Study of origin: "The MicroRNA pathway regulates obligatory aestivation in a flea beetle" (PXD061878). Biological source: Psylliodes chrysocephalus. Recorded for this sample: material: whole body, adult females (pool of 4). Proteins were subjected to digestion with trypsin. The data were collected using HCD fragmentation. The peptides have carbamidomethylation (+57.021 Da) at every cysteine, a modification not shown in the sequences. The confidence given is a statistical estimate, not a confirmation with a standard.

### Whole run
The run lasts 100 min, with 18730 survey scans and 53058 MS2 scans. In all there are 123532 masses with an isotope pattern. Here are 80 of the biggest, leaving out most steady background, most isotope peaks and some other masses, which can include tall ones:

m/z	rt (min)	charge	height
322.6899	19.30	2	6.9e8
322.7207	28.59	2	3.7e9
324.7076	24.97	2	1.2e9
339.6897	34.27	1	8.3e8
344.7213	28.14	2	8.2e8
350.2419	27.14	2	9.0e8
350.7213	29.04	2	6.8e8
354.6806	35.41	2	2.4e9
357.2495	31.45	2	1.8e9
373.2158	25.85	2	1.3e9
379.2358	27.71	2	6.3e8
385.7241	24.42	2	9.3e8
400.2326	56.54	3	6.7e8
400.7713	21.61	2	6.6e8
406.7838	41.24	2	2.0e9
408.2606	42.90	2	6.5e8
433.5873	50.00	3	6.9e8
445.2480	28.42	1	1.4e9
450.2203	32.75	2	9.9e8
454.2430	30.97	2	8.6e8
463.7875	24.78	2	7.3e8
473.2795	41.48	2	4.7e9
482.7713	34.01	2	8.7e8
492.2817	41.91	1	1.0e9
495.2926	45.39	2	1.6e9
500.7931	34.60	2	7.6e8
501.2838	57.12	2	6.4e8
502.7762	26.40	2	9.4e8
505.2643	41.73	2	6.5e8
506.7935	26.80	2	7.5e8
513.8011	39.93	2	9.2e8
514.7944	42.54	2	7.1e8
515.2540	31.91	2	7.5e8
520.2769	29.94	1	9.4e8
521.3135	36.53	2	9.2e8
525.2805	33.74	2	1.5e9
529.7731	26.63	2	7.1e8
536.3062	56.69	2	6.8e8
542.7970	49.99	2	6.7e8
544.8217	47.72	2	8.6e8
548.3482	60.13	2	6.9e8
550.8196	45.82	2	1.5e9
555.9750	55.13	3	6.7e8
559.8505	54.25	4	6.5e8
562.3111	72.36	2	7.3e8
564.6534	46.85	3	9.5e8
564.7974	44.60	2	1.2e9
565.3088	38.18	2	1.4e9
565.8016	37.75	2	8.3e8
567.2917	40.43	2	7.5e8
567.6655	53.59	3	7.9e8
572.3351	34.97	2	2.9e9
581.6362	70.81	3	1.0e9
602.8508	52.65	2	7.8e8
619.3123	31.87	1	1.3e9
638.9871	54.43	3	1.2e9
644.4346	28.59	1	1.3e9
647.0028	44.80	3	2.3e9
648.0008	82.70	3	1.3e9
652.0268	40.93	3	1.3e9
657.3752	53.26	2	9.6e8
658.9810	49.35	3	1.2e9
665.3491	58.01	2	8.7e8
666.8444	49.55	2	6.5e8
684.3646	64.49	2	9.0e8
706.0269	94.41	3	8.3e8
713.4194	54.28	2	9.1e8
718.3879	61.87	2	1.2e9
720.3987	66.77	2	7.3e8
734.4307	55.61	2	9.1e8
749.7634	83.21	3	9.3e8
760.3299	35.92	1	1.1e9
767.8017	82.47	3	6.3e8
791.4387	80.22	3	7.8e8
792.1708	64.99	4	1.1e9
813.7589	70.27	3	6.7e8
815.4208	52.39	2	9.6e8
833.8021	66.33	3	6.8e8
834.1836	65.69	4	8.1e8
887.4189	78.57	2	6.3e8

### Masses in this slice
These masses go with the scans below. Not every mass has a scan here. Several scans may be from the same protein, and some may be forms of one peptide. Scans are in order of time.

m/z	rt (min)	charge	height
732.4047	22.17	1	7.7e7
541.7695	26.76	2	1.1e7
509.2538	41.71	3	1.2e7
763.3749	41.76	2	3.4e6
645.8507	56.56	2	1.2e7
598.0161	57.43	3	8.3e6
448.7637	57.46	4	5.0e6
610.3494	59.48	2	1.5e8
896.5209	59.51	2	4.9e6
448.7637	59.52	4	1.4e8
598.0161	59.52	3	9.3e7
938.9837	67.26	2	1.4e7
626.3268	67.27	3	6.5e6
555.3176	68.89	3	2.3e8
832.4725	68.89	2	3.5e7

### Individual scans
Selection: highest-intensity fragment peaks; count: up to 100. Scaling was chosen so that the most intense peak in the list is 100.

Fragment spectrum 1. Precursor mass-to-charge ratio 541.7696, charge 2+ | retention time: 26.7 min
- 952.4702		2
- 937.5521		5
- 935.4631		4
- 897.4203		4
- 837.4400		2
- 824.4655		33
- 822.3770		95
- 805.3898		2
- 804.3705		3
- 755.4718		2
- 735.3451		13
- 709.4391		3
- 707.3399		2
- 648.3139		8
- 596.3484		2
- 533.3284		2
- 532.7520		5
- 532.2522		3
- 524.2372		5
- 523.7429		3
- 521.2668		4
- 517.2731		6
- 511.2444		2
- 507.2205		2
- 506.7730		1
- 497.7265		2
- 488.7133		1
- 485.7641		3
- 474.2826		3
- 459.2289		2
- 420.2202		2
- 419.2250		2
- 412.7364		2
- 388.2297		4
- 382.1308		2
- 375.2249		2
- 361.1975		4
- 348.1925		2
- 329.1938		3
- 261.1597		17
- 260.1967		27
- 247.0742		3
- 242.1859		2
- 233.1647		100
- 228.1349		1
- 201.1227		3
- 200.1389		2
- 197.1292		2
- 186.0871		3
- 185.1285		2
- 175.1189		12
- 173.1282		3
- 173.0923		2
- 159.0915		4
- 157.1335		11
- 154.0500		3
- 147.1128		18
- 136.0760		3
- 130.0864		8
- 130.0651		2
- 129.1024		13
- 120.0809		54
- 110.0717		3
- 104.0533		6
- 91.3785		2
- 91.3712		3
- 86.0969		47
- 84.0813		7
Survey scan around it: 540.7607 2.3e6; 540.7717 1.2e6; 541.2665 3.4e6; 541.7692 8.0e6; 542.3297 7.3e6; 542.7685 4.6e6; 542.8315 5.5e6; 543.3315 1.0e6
Proposed peptide: FISSMENVR
How sure: 99%
Not ruled out: none close
Assigned peaks: 233.1647: a2 | 822.3770: y7 | 120.0809: immonium F | 86.0969: immonium L/I | 261.1597: b2 | 735.3451: y6 | 175.1189: y1 | 648.3139: y5 | 104.0533: immonium M | 517.2731: y4 | 935.4631: y8 | 388.2297: y3 | 173.1282: int(IS-CO) | 804.3705: y7-H2O | 201.1227: int(IS) | 348.1925: b3 | 459.2289: y8-H2O^2
Looks chimeric with: TARPGLLDLK, 2+, precursor 542.33. Ions: 147.1128: y1 | 173.0923: b2 | 260.1967: y2 | 329.1938: b3 | 375.2249: y3 | 596.3484: b6 | 709.4391: b7 | 824.4655: b8 | 937.5521: b9

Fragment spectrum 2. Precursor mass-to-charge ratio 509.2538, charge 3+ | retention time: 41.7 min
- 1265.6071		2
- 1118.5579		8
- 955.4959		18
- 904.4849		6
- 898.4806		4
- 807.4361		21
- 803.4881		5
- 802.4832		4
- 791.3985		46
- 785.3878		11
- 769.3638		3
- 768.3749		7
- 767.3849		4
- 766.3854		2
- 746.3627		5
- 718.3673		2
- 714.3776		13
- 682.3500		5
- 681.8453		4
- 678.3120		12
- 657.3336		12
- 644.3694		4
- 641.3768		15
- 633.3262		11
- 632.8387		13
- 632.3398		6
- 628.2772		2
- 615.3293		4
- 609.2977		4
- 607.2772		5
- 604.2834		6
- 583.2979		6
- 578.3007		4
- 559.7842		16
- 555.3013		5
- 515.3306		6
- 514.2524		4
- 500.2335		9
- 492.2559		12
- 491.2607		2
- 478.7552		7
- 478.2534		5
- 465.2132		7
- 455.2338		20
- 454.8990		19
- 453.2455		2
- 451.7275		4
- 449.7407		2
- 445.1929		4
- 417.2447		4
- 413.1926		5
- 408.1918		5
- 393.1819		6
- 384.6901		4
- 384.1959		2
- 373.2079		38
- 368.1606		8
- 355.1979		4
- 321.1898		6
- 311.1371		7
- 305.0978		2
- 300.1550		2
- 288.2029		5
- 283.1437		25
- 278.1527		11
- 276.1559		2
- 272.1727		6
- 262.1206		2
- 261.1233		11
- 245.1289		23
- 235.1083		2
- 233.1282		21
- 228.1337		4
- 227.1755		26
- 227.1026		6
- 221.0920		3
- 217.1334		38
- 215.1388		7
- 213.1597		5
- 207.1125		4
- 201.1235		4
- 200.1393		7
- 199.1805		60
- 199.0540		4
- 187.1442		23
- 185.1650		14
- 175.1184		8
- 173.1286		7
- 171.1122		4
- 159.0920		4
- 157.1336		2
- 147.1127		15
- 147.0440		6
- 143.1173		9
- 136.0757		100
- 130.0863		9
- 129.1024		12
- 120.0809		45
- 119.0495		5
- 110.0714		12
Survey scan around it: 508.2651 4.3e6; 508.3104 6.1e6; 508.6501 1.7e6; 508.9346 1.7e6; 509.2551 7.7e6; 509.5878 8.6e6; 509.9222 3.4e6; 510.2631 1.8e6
Proposed peptide: YPFYGIQFHPEK
How sure: 99%
Not ruled out: none close
Assigned peaks: 136.0757: immonium Y | 120.0809: immonium F | 373.2079: y3 | 233.1282: a2 | 455.2338: y11^3 13C | 454.8990: y11^3 | 955.4959: y8 | 559.7842: y9^2 | 147.1127: y1 | 129.1024: y1-H2O | 657.3336: y5 | 110.0714: immonium H | 492.2559: y4-H2O | 261.1233: b2 | 633.3262: y10^2 | 785.3878: y6 | 130.0863: y1-NH3 | 1118.5579: y9 | 368.1606: int(FYG) | 465.2132: int(PFYG) | 768.3749: y6-NH3 | 408.1918: b3 | 413.1926: int(QFH) | 478.2534: y8^2 | 682.3500: y11^2 13C | 681.8453: y11^2 | 767.3849: y6-H2O | 898.4806: y7 | 384.6901: y6-NH3^2 | 355.1979: y3-H2O | 578.3007: int(PFYGI) | 384.1959: y6-H2O^2 | 628.2772: b5 | 276.1559: y2 | 449.7407: y7^2

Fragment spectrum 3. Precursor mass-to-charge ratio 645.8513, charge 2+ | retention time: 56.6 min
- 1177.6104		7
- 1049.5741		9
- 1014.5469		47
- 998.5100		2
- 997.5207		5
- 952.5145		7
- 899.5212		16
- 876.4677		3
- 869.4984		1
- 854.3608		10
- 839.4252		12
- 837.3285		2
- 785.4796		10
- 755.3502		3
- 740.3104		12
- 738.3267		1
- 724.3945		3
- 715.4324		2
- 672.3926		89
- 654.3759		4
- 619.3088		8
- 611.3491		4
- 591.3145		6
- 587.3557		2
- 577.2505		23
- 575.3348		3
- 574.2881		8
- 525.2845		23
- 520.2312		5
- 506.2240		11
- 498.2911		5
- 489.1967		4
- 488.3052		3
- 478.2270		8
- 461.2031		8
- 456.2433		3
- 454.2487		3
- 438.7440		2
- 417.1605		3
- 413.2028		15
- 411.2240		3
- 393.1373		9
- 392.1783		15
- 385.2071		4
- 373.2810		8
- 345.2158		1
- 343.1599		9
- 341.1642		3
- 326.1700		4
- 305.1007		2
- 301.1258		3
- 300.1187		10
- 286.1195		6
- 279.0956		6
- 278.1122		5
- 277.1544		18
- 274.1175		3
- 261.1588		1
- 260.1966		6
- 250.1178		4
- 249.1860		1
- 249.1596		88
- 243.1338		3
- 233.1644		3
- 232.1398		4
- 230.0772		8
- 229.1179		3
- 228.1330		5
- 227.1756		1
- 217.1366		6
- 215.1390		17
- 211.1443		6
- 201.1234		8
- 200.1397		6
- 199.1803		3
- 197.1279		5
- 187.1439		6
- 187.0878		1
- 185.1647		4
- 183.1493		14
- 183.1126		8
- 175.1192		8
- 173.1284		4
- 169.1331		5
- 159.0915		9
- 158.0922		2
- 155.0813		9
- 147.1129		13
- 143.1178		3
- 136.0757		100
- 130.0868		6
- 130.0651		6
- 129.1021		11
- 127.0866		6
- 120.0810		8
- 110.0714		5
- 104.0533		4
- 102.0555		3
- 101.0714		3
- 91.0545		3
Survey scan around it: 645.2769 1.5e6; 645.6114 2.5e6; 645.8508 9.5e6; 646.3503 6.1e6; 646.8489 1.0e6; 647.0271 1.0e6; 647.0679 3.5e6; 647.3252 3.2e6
Proposed peptide: LYDNLPSDLLK
How sure: 99%
Not ruled out: none close
Assigned peaks: 136.0757: immonium Y | 672.3926: y6 | 249.1596: a2 | 1014.5469: y9 | 277.1544: b2 | 899.5212: y8 | 413.2028: int(LPSD) | 392.1783: b3 | 183.1493: int(LP-CO) | 147.1129: y1 | 129.1021: y1-H2O | 506.2240: b4 | 300.1187: int(PSD) | 785.4796: y7 | 393.1373: int(YDN) | 343.1599: int(DNL) | 201.1234: int(DL-CO) | 373.2810: y3 | 230.0772: int(DN) | 478.2270: a4 | 619.3088: b5 | 1177.6104: y10 | 591.3145: a5 | 200.1397: int(NL-CO) | 211.1443: int(LP) | 260.1966: y2 | 130.0868: y1-NH3 | 279.0956: int(YD) | 997.5207: y9-NH3 | 228.1330: int(NL) | 489.1967: b4-NH3 | 654.3759: y6-H2O | 488.3052: y4 | 575.3348: y5 | 229.1179: int(DL) | 199.1803: int(LL-CO) | 227.1756: int(LL)

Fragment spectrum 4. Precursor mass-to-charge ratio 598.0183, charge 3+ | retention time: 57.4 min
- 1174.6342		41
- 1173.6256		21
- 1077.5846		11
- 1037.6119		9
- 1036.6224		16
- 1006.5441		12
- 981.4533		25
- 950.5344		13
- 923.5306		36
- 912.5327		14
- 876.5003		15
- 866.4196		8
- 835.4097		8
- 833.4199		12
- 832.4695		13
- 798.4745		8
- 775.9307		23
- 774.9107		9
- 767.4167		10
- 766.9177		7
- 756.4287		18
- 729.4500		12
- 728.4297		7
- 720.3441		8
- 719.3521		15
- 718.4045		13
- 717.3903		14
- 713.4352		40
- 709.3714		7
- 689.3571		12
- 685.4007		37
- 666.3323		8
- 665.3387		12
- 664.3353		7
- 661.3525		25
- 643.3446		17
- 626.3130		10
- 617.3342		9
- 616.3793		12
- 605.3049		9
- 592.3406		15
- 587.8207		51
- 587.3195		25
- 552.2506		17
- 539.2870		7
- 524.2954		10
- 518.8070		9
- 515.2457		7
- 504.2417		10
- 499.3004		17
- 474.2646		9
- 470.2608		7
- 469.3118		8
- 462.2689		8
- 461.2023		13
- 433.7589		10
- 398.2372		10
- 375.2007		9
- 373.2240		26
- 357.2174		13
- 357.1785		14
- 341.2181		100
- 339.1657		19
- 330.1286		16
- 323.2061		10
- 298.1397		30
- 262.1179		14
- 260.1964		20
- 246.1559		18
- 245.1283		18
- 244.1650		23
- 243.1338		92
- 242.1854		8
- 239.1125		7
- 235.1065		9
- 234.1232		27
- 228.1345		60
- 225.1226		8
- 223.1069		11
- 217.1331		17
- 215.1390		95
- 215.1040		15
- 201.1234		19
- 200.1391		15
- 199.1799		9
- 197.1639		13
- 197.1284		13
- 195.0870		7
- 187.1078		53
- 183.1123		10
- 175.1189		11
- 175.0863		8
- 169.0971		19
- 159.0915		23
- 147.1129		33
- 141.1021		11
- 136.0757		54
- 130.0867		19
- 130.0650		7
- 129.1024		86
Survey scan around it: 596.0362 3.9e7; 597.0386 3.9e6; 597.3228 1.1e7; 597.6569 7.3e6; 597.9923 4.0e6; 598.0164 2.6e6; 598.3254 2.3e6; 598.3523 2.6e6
Proposed peptide: KIDATNIIGHIQEVLK
How sure: 99%
Not ruled out: none close
Assigned peaks: 129.1024: y1-H2O | 923.5306: y8 | 147.1129: y1 | 775.9307: y14^2 | 260.1964: y2 | 130.0867: y1-NH3 | 756.4287: b7 | 643.3446: b6 | 1036.6224: y9 | 592.3406: precursor-NH3^3 | 717.3903: b13^2 | 832.4695: y15^2 | 357.2174: b3 | 718.4045: y13^2 | 729.4500: y6 | 433.7589: y7^2 | 767.4167: y14-NH3^2 | 626.3130: b6-NH3 | 518.8070: y9^2 | 462.2689: y8^2 | 242.1854: b2 | 728.4297: a7 | 766.9177: b14^2

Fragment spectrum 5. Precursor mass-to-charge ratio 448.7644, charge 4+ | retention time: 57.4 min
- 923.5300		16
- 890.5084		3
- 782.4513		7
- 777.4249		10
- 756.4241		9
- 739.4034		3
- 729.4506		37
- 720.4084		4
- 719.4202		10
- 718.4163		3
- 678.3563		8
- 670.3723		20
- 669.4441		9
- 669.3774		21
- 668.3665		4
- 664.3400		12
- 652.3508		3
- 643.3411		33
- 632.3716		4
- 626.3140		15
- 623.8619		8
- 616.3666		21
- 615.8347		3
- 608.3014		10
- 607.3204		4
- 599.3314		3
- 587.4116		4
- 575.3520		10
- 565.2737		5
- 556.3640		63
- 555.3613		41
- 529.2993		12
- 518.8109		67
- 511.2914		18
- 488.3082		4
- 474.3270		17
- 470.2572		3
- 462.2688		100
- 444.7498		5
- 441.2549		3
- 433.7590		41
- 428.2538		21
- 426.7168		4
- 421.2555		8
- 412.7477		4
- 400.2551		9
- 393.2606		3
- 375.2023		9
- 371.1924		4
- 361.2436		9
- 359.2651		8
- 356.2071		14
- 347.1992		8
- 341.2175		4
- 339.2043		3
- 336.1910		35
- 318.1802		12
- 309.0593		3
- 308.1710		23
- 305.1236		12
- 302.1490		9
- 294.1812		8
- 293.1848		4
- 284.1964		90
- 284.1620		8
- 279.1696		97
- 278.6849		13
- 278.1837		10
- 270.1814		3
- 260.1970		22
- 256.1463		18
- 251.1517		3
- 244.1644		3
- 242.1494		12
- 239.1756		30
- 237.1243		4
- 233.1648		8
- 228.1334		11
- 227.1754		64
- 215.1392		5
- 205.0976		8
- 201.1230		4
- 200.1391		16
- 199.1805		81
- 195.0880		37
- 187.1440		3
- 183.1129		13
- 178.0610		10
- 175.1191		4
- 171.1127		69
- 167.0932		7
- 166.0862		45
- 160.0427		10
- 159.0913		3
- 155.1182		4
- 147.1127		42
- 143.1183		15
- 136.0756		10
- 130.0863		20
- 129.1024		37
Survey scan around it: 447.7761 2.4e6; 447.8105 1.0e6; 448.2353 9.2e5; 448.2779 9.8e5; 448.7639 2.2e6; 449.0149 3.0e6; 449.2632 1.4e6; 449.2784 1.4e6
Same neutral mass as scan 4, at another charge and at about the same time. Shared peaks include scan 4's y1, y2, y6, y7^2, y8, y8^2, y9^2 and y13^2.
Proposed peptide: KIDATNIIGHIQEVLK
How sure: 99%
Not ruled out: none close
Assigned peaks: 462.2688: y8^2 | 284.1964: int(IIG) | 518.8109: y9^2 | 147.1127: y1 | 433.7590: y7^2 | 129.1024: y1-H2O | 729.4506: y6 | 643.3411: b6 | 308.1710: int(IGH) | 260.1970: y2 | 428.2538: b4 | 616.3666: y5 | 130.0863: y1-NH3 | 256.1463: b5-H2O^2 | 511.2914: b5-H2O | 923.5300: y8 | 626.3140: b6-NH3 | 529.2993: b5 | 575.3520: y10^2 | 756.4241: b7 | 400.2551: a4 | 623.8619: y11-NH3^2 | 359.2651: y3 | 421.2555: int(IIGH) | 341.2175: int(NII) | 488.3082: y4 | 632.3716: y11^2 | 371.1924: int(IQE) | 470.2572: int(IQEV) | 339.2043: b3-H2O | 739.4034: b7-NH3 | 718.4163: y13^2

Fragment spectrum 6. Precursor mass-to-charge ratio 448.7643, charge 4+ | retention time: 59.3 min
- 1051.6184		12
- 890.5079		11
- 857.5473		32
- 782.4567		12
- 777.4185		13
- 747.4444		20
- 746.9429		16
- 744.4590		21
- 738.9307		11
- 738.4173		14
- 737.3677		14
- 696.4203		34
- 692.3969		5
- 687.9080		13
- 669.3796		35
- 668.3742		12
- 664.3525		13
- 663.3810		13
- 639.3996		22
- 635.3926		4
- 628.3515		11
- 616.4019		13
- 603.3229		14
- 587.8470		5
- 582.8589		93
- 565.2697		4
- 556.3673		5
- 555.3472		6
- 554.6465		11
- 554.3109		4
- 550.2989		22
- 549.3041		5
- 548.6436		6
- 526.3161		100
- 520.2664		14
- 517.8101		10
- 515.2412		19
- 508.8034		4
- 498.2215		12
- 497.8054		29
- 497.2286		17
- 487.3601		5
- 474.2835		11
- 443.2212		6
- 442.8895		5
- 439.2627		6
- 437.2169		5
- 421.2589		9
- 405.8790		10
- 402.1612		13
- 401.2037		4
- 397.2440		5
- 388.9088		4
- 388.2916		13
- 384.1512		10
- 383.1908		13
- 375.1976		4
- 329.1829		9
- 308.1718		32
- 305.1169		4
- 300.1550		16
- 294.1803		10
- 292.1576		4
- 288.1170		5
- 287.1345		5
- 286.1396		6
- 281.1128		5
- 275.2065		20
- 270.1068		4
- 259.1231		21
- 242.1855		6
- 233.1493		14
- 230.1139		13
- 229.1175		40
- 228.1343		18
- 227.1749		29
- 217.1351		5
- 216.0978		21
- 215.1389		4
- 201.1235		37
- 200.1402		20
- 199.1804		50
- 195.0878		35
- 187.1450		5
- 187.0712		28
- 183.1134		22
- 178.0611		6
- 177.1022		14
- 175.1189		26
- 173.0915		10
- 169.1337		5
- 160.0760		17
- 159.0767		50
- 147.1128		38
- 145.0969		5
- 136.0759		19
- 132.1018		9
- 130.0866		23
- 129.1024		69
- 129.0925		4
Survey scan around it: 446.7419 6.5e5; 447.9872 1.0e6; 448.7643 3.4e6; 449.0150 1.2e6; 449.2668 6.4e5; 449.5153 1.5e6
Proposed peptide: IDATNIIGHIQEVLKK
How sure: 99%
Not ruled out: none close
Assigned peaks: 526.3161: y9^2 | 582.8589: y10^2 | 129.1024: y1-H2O | 159.0767: int(DA-CO) | 199.1804: int(II-CO) | 229.1175: b2 | 147.1128: y1 | 201.1235: a2 | 195.0878: int(GH) | 696.4203: y12^2 | 857.5473: y7 | 308.1718: int(IGH) | 497.8054: y8^2 | 227.1749: int(II) | 187.0712: int(DA) | 130.0866: y1-NH3 | 639.3996: y11^2 | 744.4590: y6 | 216.0978: int(TN) | 200.1402: int(NI-CO) | 747.4444: y13^2 13C | 275.2065: y2 | 515.2412: b5 | 228.1343: int(NI) | 497.2286: b5-H2O | 746.9429: y13^2 | 300.1550: b3 | 616.4019: y5 | 402.1612: int(DATN) | 687.9080: y12-NH3^2 | 383.1908: b4-H2O | 388.2916: y3 | 782.4567: y14^2 | 498.2215: b5-NH3 | 1051.6184: y9 | 173.0915: int(AT) | 329.1829: int(TNI) | 242.1855: int(LK) | 287.1345: int(ATN) | 487.3601: y4 | 145.0969: int(AT-CO) | 288.1170: int(DAT) | 401.2037: b4 | 270.1068: int(DAT-H2O) | 388.9088: y10^3

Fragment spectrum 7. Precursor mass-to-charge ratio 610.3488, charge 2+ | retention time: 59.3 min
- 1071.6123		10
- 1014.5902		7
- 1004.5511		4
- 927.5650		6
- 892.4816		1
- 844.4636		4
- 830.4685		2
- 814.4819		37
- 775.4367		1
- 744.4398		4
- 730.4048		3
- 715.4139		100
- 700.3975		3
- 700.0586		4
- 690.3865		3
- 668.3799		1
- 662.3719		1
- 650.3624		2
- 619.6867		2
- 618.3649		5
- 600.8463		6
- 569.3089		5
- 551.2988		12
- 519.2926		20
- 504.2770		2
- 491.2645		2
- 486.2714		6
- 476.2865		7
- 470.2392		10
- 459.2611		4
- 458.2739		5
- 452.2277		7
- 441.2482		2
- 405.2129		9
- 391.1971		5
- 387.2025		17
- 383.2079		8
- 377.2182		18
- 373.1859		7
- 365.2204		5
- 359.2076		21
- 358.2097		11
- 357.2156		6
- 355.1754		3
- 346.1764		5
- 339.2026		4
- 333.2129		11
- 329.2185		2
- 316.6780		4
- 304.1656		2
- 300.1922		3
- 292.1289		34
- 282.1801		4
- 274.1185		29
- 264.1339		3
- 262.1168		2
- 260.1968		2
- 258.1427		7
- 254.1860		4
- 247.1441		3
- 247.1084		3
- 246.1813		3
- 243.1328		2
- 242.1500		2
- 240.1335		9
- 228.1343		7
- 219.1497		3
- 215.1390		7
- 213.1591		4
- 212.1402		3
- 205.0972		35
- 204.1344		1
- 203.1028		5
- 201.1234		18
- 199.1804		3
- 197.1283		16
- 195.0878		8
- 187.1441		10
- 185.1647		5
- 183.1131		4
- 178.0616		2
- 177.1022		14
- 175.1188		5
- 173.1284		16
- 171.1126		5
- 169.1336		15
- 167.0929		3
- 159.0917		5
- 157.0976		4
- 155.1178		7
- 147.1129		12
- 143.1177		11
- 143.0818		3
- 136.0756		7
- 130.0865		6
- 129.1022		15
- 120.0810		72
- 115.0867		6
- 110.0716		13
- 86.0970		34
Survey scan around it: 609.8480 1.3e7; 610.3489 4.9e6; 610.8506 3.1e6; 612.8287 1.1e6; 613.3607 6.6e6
Proposed peptide: no peptide assigned

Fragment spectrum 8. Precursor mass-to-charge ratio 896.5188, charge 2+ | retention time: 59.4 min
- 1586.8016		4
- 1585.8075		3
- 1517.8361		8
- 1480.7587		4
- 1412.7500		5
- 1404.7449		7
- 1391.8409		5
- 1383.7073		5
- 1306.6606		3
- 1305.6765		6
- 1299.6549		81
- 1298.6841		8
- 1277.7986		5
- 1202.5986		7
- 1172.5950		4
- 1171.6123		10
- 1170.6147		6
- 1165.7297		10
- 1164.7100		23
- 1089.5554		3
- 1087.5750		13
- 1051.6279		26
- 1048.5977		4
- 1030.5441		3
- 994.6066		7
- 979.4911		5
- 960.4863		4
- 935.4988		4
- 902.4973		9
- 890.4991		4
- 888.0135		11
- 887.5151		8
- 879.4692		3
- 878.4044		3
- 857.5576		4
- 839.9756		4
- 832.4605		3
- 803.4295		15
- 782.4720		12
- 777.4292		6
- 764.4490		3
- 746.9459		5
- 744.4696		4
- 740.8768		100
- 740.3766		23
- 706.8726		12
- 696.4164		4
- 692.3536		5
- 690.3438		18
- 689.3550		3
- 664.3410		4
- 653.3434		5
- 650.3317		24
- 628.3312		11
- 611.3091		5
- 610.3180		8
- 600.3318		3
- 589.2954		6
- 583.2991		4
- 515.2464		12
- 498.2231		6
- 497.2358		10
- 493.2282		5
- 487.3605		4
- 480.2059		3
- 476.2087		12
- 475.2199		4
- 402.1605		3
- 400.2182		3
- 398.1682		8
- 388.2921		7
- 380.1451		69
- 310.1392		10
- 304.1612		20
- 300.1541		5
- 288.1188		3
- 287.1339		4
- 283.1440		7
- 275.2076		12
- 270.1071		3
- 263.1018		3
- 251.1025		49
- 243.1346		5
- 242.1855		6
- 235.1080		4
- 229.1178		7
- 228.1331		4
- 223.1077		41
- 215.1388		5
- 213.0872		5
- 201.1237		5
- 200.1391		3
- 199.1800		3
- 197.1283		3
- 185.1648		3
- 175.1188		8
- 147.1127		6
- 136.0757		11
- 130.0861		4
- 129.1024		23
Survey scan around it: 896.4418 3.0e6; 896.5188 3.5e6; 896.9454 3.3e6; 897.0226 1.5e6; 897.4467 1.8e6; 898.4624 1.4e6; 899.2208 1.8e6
Same neutral mass as scan 6, at another charge and at about the same time. The peaks in common include that scan's y3, y4, y6, y7, y9, y12^2, y13^2 and y14^2.
Proposed peptide: IDATNIIGHIQEVLKK
How sure: 99%
Not ruled out: none close
Assigned peaks: 1051.6279: y9 | 129.1024: y1-H2O | 1164.7100: y10 | 782.4720: y14^2 | 515.2464: b5 | 275.2076: y2 | 628.3312: b6 | 888.0135: precursor-NH3^2 | 497.2358: b5-H2O | 610.3180: b6-H2O | 1517.8361: b14 | 887.5151: precursor-H2O^2 | 1404.7449: b13 | 229.1178: b2 | 994.6066: y8 | 388.2921: y3 | 147.1127: y1 | 498.2231: b5-NH3 | 1305.6765: b12 | 1391.8409: y12 | 300.1541: b3 | 653.3434: b12^2 | 1277.7986: y11 | 611.3091: b6-NH3 | 746.9459: y13^2 | 201.1237: a2 | 487.3605: y4 | 696.4164: y12^2 | 857.5576: y7 | 839.9756: y15^2 | 744.4696: y6 | 935.4988: b9 | 130.0861: y1-NH3 | 287.1339: int(ATN) | 288.1188: int(DAT) | 402.1605: int(DATN) | 600.3318: a6 | 400.2182: int(ATNI) | 270.1071: int(DAT-H2O)

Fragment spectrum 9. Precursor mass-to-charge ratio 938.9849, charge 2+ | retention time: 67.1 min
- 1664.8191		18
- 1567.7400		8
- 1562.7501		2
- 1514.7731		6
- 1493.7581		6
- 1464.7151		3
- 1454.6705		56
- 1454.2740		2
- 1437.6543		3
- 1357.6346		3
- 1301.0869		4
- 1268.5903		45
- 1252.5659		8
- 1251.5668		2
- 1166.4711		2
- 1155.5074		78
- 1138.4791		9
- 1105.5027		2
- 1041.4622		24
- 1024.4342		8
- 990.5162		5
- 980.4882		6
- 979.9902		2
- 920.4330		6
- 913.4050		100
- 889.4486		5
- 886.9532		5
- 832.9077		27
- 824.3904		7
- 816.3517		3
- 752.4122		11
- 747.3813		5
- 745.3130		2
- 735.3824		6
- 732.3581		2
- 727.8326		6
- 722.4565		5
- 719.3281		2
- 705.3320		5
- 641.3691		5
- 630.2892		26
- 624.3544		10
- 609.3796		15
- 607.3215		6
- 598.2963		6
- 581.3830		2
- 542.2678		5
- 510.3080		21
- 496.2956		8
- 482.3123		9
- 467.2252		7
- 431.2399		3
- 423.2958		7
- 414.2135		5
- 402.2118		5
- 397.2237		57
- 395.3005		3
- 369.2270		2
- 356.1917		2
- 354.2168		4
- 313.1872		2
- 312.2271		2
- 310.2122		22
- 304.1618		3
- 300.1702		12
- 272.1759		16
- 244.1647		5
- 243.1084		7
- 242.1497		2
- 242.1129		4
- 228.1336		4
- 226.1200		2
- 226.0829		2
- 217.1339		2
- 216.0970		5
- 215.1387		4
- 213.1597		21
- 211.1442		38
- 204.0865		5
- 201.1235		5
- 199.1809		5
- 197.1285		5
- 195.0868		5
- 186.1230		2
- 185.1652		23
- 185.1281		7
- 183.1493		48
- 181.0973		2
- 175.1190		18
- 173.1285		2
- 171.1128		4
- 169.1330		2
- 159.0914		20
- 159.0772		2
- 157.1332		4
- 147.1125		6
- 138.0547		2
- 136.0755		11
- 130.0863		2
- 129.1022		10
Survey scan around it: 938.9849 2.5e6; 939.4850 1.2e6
Proposed peptide: VLPIWINQPADYYER
How sure: 99%
Not ruled out: none close
Assigned peaks: 913.4050: y7 | 1155.5074: y9 | 397.2237: int(PIW) | 1454.6705: y11 | 183.1493: int(LP-CO) | 1268.5903: y10 | 211.1442: int(LP) | 832.9077: y13^2 | 630.2892: y4 | 1041.4622: y8 | 185.1652: a2 | 310.2122: b3 | 510.3080: int(LPIW) | 213.1597: b2 | 159.0914: immonium W | 1664.8191: y13 | 175.1190: y1 | 272.1759: int(IW-CO) | 609.3796: b5 | 300.1702: int(IW) | 136.0755: immonium Y | 752.4122: int(PIWINQ) | 624.3544: int(PIWIN) | 1138.4791: y9-NH3 | 1024.4342: y8-NH3 | 1567.7400: y12 | 423.2958: b4 | 824.3904: y13-NH3^2 | 243.1084: int(NQ) | 467.2252: y3 | 727.8326: y11^2 | 722.4565: b6 | 889.4486: y14^2 | 414.2135: int(WIN) | 228.1336: int(IN) | 816.3517: y6 | 304.1618: y2 | 1437.6543: y11-NH3 | 395.3005: a4 | 745.3130: y5 | 719.3281: y11-NH3^2 | 1251.5668: y10-NH3 | 356.1917: int(INQ) | 581.3830: a5 | 226.1200: int(QP)

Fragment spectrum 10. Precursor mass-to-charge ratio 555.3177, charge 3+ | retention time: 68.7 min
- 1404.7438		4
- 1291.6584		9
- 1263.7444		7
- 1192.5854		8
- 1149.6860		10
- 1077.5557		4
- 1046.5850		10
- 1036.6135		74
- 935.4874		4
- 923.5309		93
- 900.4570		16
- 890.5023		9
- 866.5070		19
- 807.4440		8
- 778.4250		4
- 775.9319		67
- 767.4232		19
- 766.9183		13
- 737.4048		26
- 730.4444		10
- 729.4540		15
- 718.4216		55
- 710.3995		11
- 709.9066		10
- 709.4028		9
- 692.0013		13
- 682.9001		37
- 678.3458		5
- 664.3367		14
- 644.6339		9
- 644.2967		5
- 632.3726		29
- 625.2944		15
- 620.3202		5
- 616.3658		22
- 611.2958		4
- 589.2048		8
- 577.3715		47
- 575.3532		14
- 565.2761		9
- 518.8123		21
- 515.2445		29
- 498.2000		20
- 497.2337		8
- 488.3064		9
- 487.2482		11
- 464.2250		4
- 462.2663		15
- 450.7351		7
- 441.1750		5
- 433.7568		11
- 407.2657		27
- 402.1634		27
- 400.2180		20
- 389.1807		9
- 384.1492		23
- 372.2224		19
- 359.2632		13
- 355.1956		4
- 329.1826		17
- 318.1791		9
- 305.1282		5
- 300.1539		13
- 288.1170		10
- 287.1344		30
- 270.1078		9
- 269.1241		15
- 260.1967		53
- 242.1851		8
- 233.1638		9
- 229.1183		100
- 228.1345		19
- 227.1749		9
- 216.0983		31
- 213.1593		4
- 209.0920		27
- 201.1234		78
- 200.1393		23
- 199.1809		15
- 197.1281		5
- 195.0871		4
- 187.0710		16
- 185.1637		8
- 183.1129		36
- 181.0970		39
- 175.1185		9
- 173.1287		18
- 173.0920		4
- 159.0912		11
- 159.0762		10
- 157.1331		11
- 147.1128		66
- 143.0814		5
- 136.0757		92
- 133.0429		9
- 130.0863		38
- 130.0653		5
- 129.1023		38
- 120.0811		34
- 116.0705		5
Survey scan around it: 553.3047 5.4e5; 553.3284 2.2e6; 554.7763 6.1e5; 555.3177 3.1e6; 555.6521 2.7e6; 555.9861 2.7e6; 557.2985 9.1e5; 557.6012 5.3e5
Relative to scan 8, the neutral mass is about 128.09 Da lighter. Shared peaks include that scan's b2, b3, b5, b9, b13 and y1. Shifted by that mass: scan 8's y3 to 260.1967 (y2 here), y4 to 359.2632 (y3 here), y6 to 616.3658 (y5 here), y7 to 729.4540 (y6 here), y8 to 866.5070 (y7 here).
Proposed peptide: IDATNIIGHIQEVLK
How sure: 99%
Not ruled out: none close
Assigned peaks: 229.1183: b2 | 923.5309: y8 | 201.1234: a2 | 1036.6135: y9 | 775.9319: y14^2 | 147.1128: y1 | 718.4216: y13^2 | 260.1967: y2 | 130.0863: y1-NH3 | 129.1023: y1-H2O | 682.9001: y12^2 | 216.0983: int(TN) | 287.1344: int(ATN) | 632.3726: y11^2 | 515.2445: b5 | 402.1634: int(DATN) | 200.1393: int(NI-CO) | 616.3658: y5 | 518.8123: y9^2 | 400.2180: int(ATNI) | 767.4232: y14-NH3^2 | 866.5070: y7 | 228.1345: int(NI) | 329.1826: int(TNI) | 187.0710: int(DA) | 729.4540: y6 | 269.1241: int(ATN-H2O) | 199.1809: int(II-CO) | 462.2663: y8^2 | 575.3532: y10^2 | 766.9183: y14-H2O^2 | 300.1539: b3 | 359.2632: y3 | 433.7568: y7^2 | 487.2482: a5 | 1149.6860: y10 | 288.1170: int(DAT) | 159.0762: int(DA-CO) | 709.9066: y13-NH3^2 | 270.1078: int(DAT-H2O) | 488.3064: y4 | 227.1749: int(II) | 709.4028: y13-H2O^2 | 497.2337: b5-H2O | 185.1637: int(VL-CO) | 242.1851: y2-H2O | 1263.7444: y11 | 611.2958: b6-NH3 | 213.1593: int(VL) | 173.0920: int(AT) | 935.4874: b9 | 1404.7438: b13 | 195.0871: int(GH)

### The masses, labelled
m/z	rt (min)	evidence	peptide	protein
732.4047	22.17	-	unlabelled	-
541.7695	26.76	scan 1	FISSMENVR	folate gamma-glutamyl hydrolase (A0A9P0GIZ0)
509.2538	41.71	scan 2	YPFYGIQFHPEK	folate gamma-glutamyl hydrolase (A0A9P0GIZ0)
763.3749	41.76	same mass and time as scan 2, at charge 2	YPFYGIQFHPEK	folate gamma-glutamyl hydrolase (A0A9P0GIZ0)
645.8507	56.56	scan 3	LYDNLPSDLLK	folate gamma-glutamyl hydrolase (A0A9P0GIZ0)
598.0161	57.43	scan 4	KIDATNIIGHIQEVLK	transketolase (A0A9P0DD90)
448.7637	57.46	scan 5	KIDATNIIGHIQEVLK	transketolase (A0A9P0DD90)
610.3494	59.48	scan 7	unlabelled	-
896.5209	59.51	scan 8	IDATNIIGHIQEVLKK	transketolase (A0A9P0DD90)
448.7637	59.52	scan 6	IDATNIIGHIQEVLKK	transketolase (A0A9P0DD90)
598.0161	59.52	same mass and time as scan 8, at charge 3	IDATNIIGHIQEVLKK	transketolase (A0A9P0DD90)
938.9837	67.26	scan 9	VLPIWINQPADYYER	folate gamma-glutamyl hydrolase (A0A9P0GIZ0)
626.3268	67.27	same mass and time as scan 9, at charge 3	VLPIWINQPADYYER	folate gamma-glutamyl hydrolase (A0A9P0GIZ0)
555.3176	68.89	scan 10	IDATNIIGHIQEVLK	transketolase (A0A9P0DD90)
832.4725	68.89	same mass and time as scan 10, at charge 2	IDATNIIGHIQEVLK	transketolase (A0A9P0DD90)

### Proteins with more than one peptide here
- Scans 1, 2, 3 and 9: 4 peptides of folate gamma-glutamyl hydrolase (PSYICH_LOCUS14990, A0A9P0GIZ0). These scans cover residues 53-67, 156-166 and 210-230 of its 312 residues.
- Scans 4, 5, 6, 8 and 10: 3 peptides of transketolase (PSYICH_LOCUS14143, A0A9P0DD90). These scans cover residues 605-621 of its 621 residues.